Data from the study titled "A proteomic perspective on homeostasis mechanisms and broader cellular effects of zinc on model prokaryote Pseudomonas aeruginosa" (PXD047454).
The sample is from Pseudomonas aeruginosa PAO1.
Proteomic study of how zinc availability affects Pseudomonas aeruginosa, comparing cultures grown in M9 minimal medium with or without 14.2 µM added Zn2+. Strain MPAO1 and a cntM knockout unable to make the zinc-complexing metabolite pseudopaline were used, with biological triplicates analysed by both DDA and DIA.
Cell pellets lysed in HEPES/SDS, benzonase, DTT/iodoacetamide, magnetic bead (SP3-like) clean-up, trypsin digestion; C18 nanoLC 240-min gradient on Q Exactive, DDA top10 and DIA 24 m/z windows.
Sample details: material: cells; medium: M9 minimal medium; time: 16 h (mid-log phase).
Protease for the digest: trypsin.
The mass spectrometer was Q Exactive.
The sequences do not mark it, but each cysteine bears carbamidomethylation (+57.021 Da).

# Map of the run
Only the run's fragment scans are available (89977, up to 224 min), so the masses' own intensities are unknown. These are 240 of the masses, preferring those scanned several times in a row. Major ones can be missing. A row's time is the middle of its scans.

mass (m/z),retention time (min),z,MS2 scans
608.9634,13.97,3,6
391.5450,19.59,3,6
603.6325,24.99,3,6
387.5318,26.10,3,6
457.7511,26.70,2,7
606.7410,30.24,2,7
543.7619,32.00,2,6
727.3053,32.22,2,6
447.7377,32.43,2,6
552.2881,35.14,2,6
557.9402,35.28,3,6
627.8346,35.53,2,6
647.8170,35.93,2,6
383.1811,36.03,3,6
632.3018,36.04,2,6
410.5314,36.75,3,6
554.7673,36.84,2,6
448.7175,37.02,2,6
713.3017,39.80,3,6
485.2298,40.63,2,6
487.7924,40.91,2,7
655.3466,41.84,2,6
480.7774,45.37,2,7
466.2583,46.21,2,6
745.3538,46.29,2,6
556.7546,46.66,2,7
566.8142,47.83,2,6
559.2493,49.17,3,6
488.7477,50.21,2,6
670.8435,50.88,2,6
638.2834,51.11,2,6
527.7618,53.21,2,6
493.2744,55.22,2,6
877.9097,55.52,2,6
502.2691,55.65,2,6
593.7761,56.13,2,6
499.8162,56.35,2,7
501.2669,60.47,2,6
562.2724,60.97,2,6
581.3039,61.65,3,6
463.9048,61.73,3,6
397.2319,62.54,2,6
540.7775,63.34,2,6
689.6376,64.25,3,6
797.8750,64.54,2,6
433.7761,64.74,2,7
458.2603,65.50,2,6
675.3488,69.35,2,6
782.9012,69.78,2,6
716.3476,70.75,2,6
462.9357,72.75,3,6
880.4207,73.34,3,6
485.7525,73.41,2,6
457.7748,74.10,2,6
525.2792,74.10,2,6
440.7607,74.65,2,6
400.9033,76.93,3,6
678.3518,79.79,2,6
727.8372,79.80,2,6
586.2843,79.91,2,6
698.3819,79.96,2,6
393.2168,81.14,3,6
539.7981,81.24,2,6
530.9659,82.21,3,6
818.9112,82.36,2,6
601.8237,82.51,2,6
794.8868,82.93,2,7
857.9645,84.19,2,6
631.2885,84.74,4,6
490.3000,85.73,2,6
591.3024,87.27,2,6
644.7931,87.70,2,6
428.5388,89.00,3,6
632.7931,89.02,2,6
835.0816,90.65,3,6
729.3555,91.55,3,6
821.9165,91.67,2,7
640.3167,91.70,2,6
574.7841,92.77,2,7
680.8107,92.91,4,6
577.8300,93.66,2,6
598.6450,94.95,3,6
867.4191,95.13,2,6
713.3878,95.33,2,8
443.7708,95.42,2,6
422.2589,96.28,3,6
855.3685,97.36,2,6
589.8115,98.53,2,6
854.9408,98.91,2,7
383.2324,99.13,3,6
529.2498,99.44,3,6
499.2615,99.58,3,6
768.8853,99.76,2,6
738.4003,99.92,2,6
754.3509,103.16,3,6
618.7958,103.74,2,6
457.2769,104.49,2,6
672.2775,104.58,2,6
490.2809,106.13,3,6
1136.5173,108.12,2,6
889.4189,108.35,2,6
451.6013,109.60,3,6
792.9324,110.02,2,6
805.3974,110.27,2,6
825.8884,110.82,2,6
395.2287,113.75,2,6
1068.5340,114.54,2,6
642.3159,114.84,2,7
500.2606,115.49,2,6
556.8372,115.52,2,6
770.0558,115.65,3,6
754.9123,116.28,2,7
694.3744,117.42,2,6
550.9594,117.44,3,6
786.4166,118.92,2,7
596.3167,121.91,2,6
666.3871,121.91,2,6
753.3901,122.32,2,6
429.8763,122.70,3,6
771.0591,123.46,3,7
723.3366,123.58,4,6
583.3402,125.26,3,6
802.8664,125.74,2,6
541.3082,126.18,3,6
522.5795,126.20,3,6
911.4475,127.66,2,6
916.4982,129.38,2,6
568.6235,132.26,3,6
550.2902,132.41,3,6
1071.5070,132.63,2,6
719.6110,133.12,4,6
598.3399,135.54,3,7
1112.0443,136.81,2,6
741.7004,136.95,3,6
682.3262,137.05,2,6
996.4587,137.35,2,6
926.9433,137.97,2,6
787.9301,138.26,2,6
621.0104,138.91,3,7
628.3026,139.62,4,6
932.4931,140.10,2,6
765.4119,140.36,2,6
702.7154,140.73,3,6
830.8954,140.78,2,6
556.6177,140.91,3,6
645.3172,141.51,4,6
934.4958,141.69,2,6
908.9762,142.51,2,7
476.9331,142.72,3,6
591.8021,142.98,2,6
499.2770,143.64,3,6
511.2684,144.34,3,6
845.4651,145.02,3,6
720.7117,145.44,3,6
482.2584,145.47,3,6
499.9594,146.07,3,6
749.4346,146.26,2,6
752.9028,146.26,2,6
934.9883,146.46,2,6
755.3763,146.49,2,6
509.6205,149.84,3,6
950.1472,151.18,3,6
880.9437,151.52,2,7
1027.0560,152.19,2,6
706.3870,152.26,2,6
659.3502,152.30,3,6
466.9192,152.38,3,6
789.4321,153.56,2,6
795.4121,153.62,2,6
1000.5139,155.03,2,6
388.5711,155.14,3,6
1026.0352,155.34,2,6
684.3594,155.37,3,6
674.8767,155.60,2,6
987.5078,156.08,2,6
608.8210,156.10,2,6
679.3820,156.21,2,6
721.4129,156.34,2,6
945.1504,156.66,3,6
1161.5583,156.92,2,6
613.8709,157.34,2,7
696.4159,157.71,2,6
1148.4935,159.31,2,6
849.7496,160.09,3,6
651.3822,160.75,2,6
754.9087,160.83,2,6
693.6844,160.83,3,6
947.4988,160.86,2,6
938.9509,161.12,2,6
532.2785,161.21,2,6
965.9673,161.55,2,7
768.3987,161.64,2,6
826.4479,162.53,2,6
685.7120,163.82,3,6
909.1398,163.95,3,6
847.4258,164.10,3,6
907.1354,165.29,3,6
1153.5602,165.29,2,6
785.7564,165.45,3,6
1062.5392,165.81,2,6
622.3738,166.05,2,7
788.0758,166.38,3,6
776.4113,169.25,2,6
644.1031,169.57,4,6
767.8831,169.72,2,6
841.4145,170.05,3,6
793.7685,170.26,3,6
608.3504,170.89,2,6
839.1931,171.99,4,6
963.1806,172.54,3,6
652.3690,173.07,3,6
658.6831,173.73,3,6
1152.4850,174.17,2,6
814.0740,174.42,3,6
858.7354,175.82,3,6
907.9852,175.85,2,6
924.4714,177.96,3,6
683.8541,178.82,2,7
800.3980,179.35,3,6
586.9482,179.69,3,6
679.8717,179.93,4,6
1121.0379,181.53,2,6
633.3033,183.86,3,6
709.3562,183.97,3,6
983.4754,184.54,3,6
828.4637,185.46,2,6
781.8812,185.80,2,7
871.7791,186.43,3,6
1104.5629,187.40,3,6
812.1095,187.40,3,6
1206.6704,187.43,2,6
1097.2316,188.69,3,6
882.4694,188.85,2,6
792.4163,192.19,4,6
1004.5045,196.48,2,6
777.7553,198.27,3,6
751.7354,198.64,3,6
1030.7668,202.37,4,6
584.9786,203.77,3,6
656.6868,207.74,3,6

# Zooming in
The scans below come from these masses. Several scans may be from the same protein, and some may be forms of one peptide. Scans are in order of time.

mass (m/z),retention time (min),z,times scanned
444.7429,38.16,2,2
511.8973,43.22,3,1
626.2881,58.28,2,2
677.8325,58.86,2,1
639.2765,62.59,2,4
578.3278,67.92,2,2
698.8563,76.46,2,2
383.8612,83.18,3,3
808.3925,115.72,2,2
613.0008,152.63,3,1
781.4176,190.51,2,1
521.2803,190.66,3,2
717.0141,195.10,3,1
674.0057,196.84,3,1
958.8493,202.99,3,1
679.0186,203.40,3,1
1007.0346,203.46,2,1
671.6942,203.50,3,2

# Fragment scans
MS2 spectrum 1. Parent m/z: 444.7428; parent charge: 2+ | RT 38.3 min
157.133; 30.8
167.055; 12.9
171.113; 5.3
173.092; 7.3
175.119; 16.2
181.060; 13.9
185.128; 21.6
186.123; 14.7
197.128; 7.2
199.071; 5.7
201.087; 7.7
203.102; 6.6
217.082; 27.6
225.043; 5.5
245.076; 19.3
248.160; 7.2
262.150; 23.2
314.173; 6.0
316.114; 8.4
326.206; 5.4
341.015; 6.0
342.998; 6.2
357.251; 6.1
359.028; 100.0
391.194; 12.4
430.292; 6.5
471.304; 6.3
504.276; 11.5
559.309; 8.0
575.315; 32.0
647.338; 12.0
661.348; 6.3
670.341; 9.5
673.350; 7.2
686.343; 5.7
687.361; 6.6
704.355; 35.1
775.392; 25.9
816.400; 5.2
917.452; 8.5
ID: LAEAIESR
Est. probability: 0.99
Other possibilities: none close
Source protein: Trk system potassium uptake protein TrkA (trkA, Q9I7B0)
Fragment annotation: 157.13 [a2] | 175.12 [y1] | 185.13 [b2] | 262.15 [y2] | 314.17 [b3] | 391.19 [y3] | 504.28 [y4] | 575.32 [y5] | 686.34 [y6-H2O] | 704.36 [y6] | 775.39 [y7]

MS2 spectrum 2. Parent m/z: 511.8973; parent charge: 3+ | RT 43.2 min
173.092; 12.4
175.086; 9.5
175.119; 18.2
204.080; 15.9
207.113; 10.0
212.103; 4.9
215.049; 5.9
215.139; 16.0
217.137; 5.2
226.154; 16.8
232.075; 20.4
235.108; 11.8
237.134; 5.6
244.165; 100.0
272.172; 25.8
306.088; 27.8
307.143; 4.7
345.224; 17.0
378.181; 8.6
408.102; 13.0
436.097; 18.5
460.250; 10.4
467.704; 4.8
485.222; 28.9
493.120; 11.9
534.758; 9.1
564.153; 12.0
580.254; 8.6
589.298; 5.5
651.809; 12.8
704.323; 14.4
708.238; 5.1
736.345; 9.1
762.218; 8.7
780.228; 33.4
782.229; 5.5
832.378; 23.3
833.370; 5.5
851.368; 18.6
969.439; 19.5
ID: ACAYVHQDEDAVR
Est. probability: 0.99
Other possibilities: none close
Source protein: Glutamyl-tRNA reductase (hemA, P42807)
Fragment annotation: 175.12 [y1] | 204.08 [a2] | 232.08 [b2] | 345.22 [y3] | 460.25 [y4] | 485.22 [y8^2] | 534.76 [y9^2] | 589.30 [y5] | 651.81 [y11^2] | 704.32 [y6] | 832.38 [y7] | 969.44 [y8]

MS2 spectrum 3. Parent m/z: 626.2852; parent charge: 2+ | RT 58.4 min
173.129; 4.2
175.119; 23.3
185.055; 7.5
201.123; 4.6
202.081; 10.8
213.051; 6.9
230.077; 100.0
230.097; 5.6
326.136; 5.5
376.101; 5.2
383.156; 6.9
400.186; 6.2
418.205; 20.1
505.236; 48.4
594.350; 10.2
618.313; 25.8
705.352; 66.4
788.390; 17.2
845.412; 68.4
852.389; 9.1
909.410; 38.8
ID: DNLGM(ox)SLSGGER
Est. probability: 0.99
Other possibilities: none close
Source protein: Lipopolysaccharide export system ATP-binding protein LptB (PA4461, Q9HVV6)
Fragment annotation: 173.13 [SL-CO internal] | 175.12 [y1] | 201.12 [SL internal] | 202.08 [a2] | 213.05 [b2-NH3] | 230.08 [b2] | 326.14 [b3-NH3] | 383.16 [b4-NH3] | 400.19 [b4] | 418.21 [y4] | 505.24 [y5] | 618.31 [y6] | 705.35 [y7] | 788.39 [y8-CH4SO] | 845.41 [y9-CH4SO] | 852.39 [y8] | 909.41 [y9]

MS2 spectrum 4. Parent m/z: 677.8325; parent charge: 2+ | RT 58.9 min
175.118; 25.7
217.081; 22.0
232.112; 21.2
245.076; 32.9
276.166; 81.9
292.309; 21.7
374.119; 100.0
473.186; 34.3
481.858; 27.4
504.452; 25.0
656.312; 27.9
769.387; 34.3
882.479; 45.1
ID: DEEVLIAHGDTR
Est. probability: 0.99
Other possibilities: none close
Source protein: Trk system potassium uptake protein TrkA (trkA, Q9I7B0)
Fragment annotation: 175.12 [y1] | 217.08 [a2] | 245.08 [b2] | 276.17 [y2] | 374.12 [b3] | 473.19 [b4] | 656.31 [y6] | 769.39 [y7] | 882.48 [y8]

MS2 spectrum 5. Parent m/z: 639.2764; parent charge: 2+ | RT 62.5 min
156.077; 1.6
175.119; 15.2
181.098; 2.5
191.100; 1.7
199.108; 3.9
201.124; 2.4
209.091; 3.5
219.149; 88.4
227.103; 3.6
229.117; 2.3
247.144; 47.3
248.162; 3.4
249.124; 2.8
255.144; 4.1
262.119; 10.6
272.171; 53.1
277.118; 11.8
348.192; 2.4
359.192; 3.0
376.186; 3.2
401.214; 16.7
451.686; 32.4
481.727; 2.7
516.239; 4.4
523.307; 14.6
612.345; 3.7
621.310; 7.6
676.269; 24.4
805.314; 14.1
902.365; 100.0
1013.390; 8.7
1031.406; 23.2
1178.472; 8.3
ID: VFEPECDEPR
Est. probability: 0.99
Other possibilities: none close
Source protein: Glycerol kinase 2 (glpK2, Q51390)
Fragment annotation: 175.12 [y1] | 199.11 [EP-CO internal] | 209.09 [EP-H2O internal] | 219.15 [a2] | 227.10 [EP internal] | 247.14 [b2] | 249.12 [FE-CO internal] | 255.14 [y2-NH3] | 272.17 [y2] | 277.12 [FE internal] | 348.19 [a3] | 376.19 [b3] | 401.21 [y3] | 451.69 [y7^2] | 516.24 [y4] | 676.27 [y5] | 805.31 [y6] | 902.37 [y7] | 1013.39 [y8-H2O] | 1031.41 [y8] | 1178.47 [y9]

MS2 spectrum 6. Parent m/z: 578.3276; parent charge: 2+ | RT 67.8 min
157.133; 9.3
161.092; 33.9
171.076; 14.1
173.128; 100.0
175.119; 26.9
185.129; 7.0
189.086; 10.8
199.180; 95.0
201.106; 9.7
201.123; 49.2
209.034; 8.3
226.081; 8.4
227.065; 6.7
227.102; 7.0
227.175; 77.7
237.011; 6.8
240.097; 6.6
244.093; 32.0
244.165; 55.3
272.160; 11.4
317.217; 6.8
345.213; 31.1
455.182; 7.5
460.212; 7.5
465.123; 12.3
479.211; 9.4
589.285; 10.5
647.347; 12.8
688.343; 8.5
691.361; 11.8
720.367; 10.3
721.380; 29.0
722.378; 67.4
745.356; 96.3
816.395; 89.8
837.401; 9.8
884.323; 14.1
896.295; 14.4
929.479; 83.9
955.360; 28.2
ID: IIIAGGGNVGER
Est. probability: 0.90
Other possibilities: none close
Source protein: Trk system potassium uptake protein TrkA (trkA, Q9I7B0)
Fragment annotation: 157.13 [IA-CO internal] | 175.12 [y1] | 185.13 [IA internal] | 199.18 [a2] | 227.18 [b2] | 688.34 [y7] | 745.36 [y8] | 816.40 [y9] | 929.48 [y10]

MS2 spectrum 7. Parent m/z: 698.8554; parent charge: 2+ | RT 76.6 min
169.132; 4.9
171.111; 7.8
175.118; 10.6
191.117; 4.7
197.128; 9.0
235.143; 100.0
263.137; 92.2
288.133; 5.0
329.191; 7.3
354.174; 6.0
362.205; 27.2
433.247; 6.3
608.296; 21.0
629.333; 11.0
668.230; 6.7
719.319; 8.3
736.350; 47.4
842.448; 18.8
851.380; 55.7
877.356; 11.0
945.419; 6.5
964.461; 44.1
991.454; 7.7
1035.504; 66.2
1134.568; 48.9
ID: YVVALDQGTTSSR
Est. probability: 0.99
Other possibilities: none close
Source protein: Glycerol kinase 2 (glpK2, Q51390)
Fragment annotation: 171.11 [VA internal] | 175.12 [y1] | 235.14 [a2] | 263.14 [b2] | 362.21 [b3] | 608.30 [y6] | 736.35 [y7] | 851.38 [y8] | 964.46 [y9] | 1035.50 [y10] | 1134.57 [y11]

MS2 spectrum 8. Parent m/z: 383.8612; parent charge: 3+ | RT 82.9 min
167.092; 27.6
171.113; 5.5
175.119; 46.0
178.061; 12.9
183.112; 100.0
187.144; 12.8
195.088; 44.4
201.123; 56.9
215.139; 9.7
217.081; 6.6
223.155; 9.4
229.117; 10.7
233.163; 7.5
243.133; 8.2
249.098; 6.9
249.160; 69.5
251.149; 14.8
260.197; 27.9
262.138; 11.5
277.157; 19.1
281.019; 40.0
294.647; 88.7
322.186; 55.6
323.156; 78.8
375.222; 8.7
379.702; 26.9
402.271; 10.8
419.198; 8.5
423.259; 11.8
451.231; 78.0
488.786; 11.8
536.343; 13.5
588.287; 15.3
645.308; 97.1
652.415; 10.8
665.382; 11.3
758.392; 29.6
ID: EVYLGHEFR
Est. probability: 0.99
Other possibilities: none close
Source protein: Lipopolysaccharide export system ATP-binding protein LptB (PA4461, Q9HVV6)
Fragment annotation: 167.09 [GH-CO internal] | 171.11 [LG internal] | 175.12 [y1] | 195.09 [GH internal] | 201.12 [a2] | 229.12 [b2] | 294.65 [y4^2] | 322.19 [y2] | 323.16 [y5^2] | 379.70 [y6^2] | 451.23 [y3] | 588.29 [y4] | 645.31 [y5] | 758.39 [y6]

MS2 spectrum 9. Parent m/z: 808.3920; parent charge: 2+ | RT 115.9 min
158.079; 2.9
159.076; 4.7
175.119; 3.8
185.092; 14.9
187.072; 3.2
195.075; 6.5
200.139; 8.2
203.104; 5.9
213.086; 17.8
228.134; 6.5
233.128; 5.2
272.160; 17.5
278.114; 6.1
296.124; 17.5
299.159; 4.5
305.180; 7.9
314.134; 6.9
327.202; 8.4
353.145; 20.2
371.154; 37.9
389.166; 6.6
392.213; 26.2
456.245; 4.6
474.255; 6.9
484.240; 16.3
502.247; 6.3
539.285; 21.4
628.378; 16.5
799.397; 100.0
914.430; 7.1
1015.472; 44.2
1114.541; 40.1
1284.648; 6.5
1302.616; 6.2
ID: ETTGLVTDPYFSGTK
Est. probability: 0.99
Other possibilities: none close
Source protein: Glycerol kinase 2 (glpK2, Q51390)
Fragment annotation: 159.08 [TG internal] | 203.10 [a2] | 213.09 [b2-H2O] | 272.16 [TGL internal] | 305.18 [y3] | 314.13 [b3-H2O] | 371.15 [b4-H2O] | 389.17 [b4] | 392.21 [y4] | 474.26 [a5] | 484.24 [b5-H2O] | 502.25 [b5] | 539.29 [y5] | 799.40 [y7] | 1015.47 [y9] | 1114.54 [y10] | 1284.65 [y12]

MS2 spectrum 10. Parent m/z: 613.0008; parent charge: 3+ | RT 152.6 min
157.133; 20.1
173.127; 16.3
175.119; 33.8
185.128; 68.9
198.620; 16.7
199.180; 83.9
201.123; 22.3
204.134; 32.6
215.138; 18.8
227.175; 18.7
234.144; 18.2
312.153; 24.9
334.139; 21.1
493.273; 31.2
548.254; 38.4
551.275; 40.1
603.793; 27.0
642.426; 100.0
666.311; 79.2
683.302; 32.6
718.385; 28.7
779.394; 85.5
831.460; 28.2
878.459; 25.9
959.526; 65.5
ID: LIEHPGALQVIDFAEGK
Est. probability: 0.99
Other possibilities: none close
Source protein: Trk system potassium uptake protein TrkA (trkA, Q9I7B0)
Fragment annotation: 157.13 [AL-CO internal] | 185.13 [AL internal] | 199.18 [a2] | 204.13 [y2] | 227.18 [b2] | 334.14 [DFA internal] | 493.27 [b4] | 551.28 [y5] | 666.31 [y6] | 718.39 [b7] | 779.39 [y7] | 831.46 [b8] | 878.46 [y8] | 959.53 [b9]

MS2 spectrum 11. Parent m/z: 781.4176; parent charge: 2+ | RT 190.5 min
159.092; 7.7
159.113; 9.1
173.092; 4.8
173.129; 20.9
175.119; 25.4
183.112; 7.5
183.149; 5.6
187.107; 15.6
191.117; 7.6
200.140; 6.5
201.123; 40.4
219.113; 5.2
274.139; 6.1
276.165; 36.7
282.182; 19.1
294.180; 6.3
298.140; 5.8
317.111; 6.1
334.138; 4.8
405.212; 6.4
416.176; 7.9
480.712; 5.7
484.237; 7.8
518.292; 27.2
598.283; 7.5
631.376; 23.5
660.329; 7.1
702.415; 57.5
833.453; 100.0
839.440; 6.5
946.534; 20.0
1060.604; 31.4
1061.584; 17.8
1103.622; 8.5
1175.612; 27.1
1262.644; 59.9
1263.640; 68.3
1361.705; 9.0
ID: LSVSDNIMAILETR
Est. probability: 0.99
Other possibilities: none close
Source protein: Lipopolysaccharide export system ATP-binding protein LptB (PA4461, Q9HVV6)
Fragment annotation: 159.11 [SV-CO internal] | 173.13 [a2] | 175.12 [y1] | 183.11 [b2-H2O] | 187.11 [SV internal] | 201.12 [b2] | 274.14 [SVS internal] | 276.17 [y2] | 282.18 [b3-H2O] | 317.11 [SDN internal] | 405.21 [y3] | 416.18 [VSDN internal] | 484.24 [b5-H2O] | 518.29 [y4] | 598.28 [b6-H2O] | 631.38 [y5] | 702.42 [y6] | 833.45 [y7] | 946.53 [y8] | 1175.61 [y10] | 1262.64 [y11] | 1263.64 [y11+i] | 1361.71 [y12]

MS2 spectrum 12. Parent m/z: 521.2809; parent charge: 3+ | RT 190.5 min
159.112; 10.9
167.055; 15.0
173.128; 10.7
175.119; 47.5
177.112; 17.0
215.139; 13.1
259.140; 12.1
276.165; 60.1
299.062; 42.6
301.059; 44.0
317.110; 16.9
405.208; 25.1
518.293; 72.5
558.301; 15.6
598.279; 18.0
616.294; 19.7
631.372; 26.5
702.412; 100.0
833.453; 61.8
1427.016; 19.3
Same neutral mass as scan 11, at another charge and at about the same time. The peaks in common include scan 11's y1, y2, y3, y4, y5, y6 and y7.
ID: LSVSDNIMAILETR
Est. probability: 0.99
Other possibilities: none close
Source protein: Lipopolysaccharide export system ATP-binding protein LptB (PA4461, Q9HVV6)
Fragment annotation: 173.13 [a2] | 175.12 [y1] | 259.14 [y2-NH3] | 276.17 [y2] | 317.11 [SDN internal] | 405.21 [y3] | 518.29 [y4] | 598.28 [b6-H2O] | 616.29 [b6] | 631.37 [y5] | 702.41 [y6] | 833.45 [y7]

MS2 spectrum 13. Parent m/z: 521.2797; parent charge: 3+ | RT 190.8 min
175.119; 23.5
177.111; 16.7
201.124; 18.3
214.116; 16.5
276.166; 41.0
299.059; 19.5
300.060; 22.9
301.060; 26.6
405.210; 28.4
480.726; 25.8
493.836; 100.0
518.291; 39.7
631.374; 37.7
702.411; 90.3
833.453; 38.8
The same neutral mass as scan 11, in a different charge state and at about the same time. Shared peaks include scan 11's b2, y1, y2, y3, y4, y5, y6 and y7.
ID: LSVSDNIMAILETR
Est. probability: 0.99
Other possibilities: none close
Source protein: Lipopolysaccharide export system ATP-binding protein LptB (PA4461, Q9HVV6)
Fragment annotation: 175.12 [y1] | 201.12 [b2] | 276.17 [y2] | 405.21 [y3] | 518.29 [y4] | 631.37 [y5] | 702.41 [y6] | 833.45 [y7]

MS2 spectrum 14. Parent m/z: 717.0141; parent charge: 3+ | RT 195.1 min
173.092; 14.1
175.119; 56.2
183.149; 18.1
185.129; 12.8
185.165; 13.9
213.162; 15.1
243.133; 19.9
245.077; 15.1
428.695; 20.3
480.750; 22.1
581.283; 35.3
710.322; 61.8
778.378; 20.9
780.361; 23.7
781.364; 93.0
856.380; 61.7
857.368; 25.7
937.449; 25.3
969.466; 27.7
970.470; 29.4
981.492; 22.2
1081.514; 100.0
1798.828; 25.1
ID: QGAAQAAEELVGSGVAEFMQR
Est. probability: 0.90
Other possibilities: none close
Source protein: Glutamyl-tRNA reductase (hemA, P42807)
Fragment annotation: 175.12 [y1] | 243.13 [EL internal] | 581.28 [y4] | 710.32 [y5] | 781.36 [y6] | 856.38 [b9] | 937.45 [y8] | 969.47 [b10] | 970.47 [b10+i] | 1081.51 [y10]

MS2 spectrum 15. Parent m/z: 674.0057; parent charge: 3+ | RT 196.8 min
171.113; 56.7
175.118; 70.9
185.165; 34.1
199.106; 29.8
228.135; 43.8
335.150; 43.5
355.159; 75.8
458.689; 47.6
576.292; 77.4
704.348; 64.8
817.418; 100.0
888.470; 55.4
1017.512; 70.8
ID: VAFTPEQMVEALQQLCR
Est. probability: 0.90
Other possibilities: none close
Source protein: Glutamyl-tRNA reductase (hemA, P42807)
Fragment annotation: 171.11 [b2] | 175.12 [y1] | 199.11 [TP internal] | 335.15 [y2] | 355.16 [PEQ internal] | 576.29 [y4] | 704.35 [y5] | 888.47 [y7] | 1017.51 [y8]

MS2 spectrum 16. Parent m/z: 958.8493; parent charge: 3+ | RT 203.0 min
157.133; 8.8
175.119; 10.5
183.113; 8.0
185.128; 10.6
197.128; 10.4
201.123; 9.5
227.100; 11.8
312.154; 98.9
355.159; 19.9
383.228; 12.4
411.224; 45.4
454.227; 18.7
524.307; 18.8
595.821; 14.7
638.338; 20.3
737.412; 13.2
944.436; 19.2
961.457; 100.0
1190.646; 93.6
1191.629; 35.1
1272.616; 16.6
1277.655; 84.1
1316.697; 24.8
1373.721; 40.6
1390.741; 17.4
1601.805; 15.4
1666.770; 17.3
ID: TGLFDNEAIPVDVLISPEQVVTNYIK
Est. probability: 0.90
Other possibilities: none close
Source protein: Trk system potassium uptake protein TrkA (trkA, Q9I7B0)
Fragment annotation: 157.13 [AI-CO internal] | 183.11 [IS-H2O internal] | 185.13 [AI internal] | 197.13 [PV internal] | 201.12 [IS internal] | 227.10 [PE internal] | 312.15 [PVD internal] | 355.16 [PEQ internal] | 411.22 [EAIP internal] | 454.23 [PEQV internal] | 524.31 [PVDVL internal] | 595.82 [y10^2] | 638.34 [y5] | 737.41 [y6] | 944.44 [b9-NH3] | 961.46 [b9] | 1190.65 [y10] | 1272.62 [b12] | 1277.66 [y11] | 1373.72 [y12-NH3] | 1390.74 [y12]

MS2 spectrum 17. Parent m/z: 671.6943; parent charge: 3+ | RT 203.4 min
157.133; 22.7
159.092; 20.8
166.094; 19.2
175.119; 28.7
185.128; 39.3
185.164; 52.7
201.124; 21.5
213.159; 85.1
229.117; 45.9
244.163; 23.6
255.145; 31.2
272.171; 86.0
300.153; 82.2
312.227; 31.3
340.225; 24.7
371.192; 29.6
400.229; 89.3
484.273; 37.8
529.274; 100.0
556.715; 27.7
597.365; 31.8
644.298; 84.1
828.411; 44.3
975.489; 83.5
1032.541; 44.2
ID: IDALALAQELFALDEGAPR
Est. probability: 0.99
Other possibilities: none close
Source protein: Glutamyl-tRNA reductase (hemA, P42807)
Fragment annotation: 157.13 [AL-CO internal] | 175.12 [y1] | 185.13 [AL internal] | 201.12 [a2] | 229.12 [b2] | 255.15 [y2-NH3] | 272.17 [y2] | 300.15 [b3] | 371.19 [QEL internal] | 400.23 [y4] | 484.27 [b5] | 529.27 [y5] | 597.37 [b6] | 644.30 [y6] | 828.41 [y8] | 975.49 [y9]

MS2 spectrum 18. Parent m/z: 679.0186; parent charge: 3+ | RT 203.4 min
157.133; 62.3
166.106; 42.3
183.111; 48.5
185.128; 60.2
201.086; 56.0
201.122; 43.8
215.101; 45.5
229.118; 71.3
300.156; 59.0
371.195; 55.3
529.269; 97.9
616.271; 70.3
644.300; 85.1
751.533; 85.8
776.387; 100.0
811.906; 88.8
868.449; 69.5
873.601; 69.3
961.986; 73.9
ID: IDALALAQELFALDEGAPR and a sodium ion in place of a proton (+21.982 Da), position not fixed by the fragments
Est. probability: 0.40
Other possibilities: none close
Source protein: Glutamyl-tRNA reductase (hemA, P42807), if the peptide is right
Fragment annotation: 157.13 [AL-CO internal] | 185.13 [AL internal] | 201.12 [a2] | 229.12 [b2] | 300.16 [b3] | 529.27 [y5] | 644.30 [y6] | 776.39 [y14^2] | 811.91 [y15^2] | 868.45 [y16^2]

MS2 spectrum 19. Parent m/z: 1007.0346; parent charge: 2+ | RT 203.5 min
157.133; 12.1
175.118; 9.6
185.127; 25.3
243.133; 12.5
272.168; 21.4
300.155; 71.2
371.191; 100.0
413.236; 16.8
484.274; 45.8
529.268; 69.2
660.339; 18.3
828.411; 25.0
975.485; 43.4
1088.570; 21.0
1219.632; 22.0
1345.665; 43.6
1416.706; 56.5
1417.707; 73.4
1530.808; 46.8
The same neutral mass as scan 17, in a different charge state and at about the same time. The peaks in common include that scan's b3, b5, y1, y2, y5, y8 and y9.
ID: IDALALAQELFALDEGAPR
Est. probability: 0.98
Other possibilities: none close
Source protein: Glutamyl-tRNA reductase (hemA, P42807)
Fragment annotation: 157.13 [AL-CO internal] | 175.12 [y1] | 185.13 [AL internal] | 243.13 [EL internal] | 272.17 [y2] | 300.16 [b3] | 371.19 [QEL internal] | 413.24 [b4] | 484.27 [b5] | 529.27 [y5] | 828.41 [y8] | 975.49 [y9] | 1088.57 [y10] | 1345.67 [y12] | 1416.71 [y13] | 1417.71 [y13+i]

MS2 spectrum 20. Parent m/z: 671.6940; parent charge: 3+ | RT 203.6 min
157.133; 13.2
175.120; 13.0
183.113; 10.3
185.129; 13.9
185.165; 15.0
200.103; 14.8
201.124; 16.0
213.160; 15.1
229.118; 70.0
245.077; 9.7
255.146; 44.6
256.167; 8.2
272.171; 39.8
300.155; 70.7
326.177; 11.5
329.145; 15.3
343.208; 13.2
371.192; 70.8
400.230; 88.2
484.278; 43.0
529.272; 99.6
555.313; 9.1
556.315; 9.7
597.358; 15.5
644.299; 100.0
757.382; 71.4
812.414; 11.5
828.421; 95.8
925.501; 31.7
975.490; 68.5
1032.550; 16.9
Same precursor as scan 17 and at about the same time. Recurring here: that scan's b6, y1, y2, y4, y5, y6, y8 and y9.
ID: IDALALAQELFALDEGAPR
Est. probability: 0.99
Other possibilities: none close
Source protein: Glutamyl-tRNA reductase (hemA, P42807)
Fragment annotation: 157.13 [AL-CO internal] | 175.12 [y1] | 185.13 [AL internal] | 200.10 [AQ internal] | 201.12 [a2] | 229.12 [b2] | 245.08 [DE internal] | 255.15 [y2-NH3] | 256.17 [ALA internal] | 272.17 [y2] | 300.16 [b3] | 329.15 [AQE internal] | 343.21 [y3] | 371.19 [QEL internal] | 400.23 [y4] | 484.28 [b5] | 529.27 [y5] | 597.36 [b6] | 644.30 [y6] | 757.38 [y7] | 828.42 [y8] | 925.50 [b9] | 975.49 [y9]

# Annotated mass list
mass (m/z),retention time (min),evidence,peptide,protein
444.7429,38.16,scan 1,LAEAIESR,trkA
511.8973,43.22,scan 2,ACAYVHQDEDAVR,hemA
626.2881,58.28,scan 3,DNLGM(ox)SLSGGER,Lipopolysaccharide export system ATP-binding protein LptB (Q9HVV6)
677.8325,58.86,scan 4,DEEVLIAHGDTR,trkA
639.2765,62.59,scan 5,VFEPECDEPR,glpK2
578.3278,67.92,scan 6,IIIAGGGNVGER,trkA
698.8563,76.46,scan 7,YVVALDQGTTSSR,glpK2
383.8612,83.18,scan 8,EVYLGHEFR,Lipopolysaccharide export system ATP-binding protein LptB (Q9HVV6)
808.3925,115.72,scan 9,ETTGLVTDPYFSGTK,glpK2
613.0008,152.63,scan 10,LIEHPGALQVIDFAEGK,trkA
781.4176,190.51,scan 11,LSVSDNIMAILETR,Lipopolysaccharide export system ATP-binding protein LptB (Q9HVV6)
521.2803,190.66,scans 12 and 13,LSVSDNIMAILETR,Lipopolysaccharide export system ATP-binding protein LptB (Q9HVV6)
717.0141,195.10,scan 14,QGAAQAAEELVGSGVAEFMQR,hemA
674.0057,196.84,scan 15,VAFTPEQMVEALQQLCR,hemA
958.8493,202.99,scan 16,TGLFDNEAIPVDVLISPEQVVTNYIK,trkA
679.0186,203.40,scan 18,IDALALAQELFALDEGAPR with a sodium ion in place of a proton (+21.982 Da); the site is not settled (only a guess),"hemA, if the peptide is right"
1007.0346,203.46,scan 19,IDALALAQELFALDEGAPR,hemA
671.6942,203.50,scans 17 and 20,IDALALAQELFALDEGAPR,hemA

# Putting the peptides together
- Scans 1, 4, 6, 10 and 16: 5 peptides of Trk system potassium uptake protein TrkA (trkA, Q9I7B0). These scans cover residues 108-133, 135-151, 234-253 and 415-426 of its 457 residues.
- Scans 2, 14, 15, 17, 19 and 20: 4 peptides of Glutamyl-tRNA reductase (hemA, P42807). These scans cover residues 21-37, 84-96, 313-333 and 403-421 of its 422 residues. Scan 18 may belong here too.
- Scans 3, 8, 11, 12 and 13: 3 peptides of Lipopolysaccharide export system ATP-binding protein LptB (PA4461, Q9HVV6). These scans cover residues 93-106, 132-143 and 232-240 of its 241 residues.
- Scans 5, 7 and 9: 3 peptides of Glycerol kinase 2 (glpK2, Q51390). These scans cover residues 9-21, 130-144 and 473-482 of its 505 residues.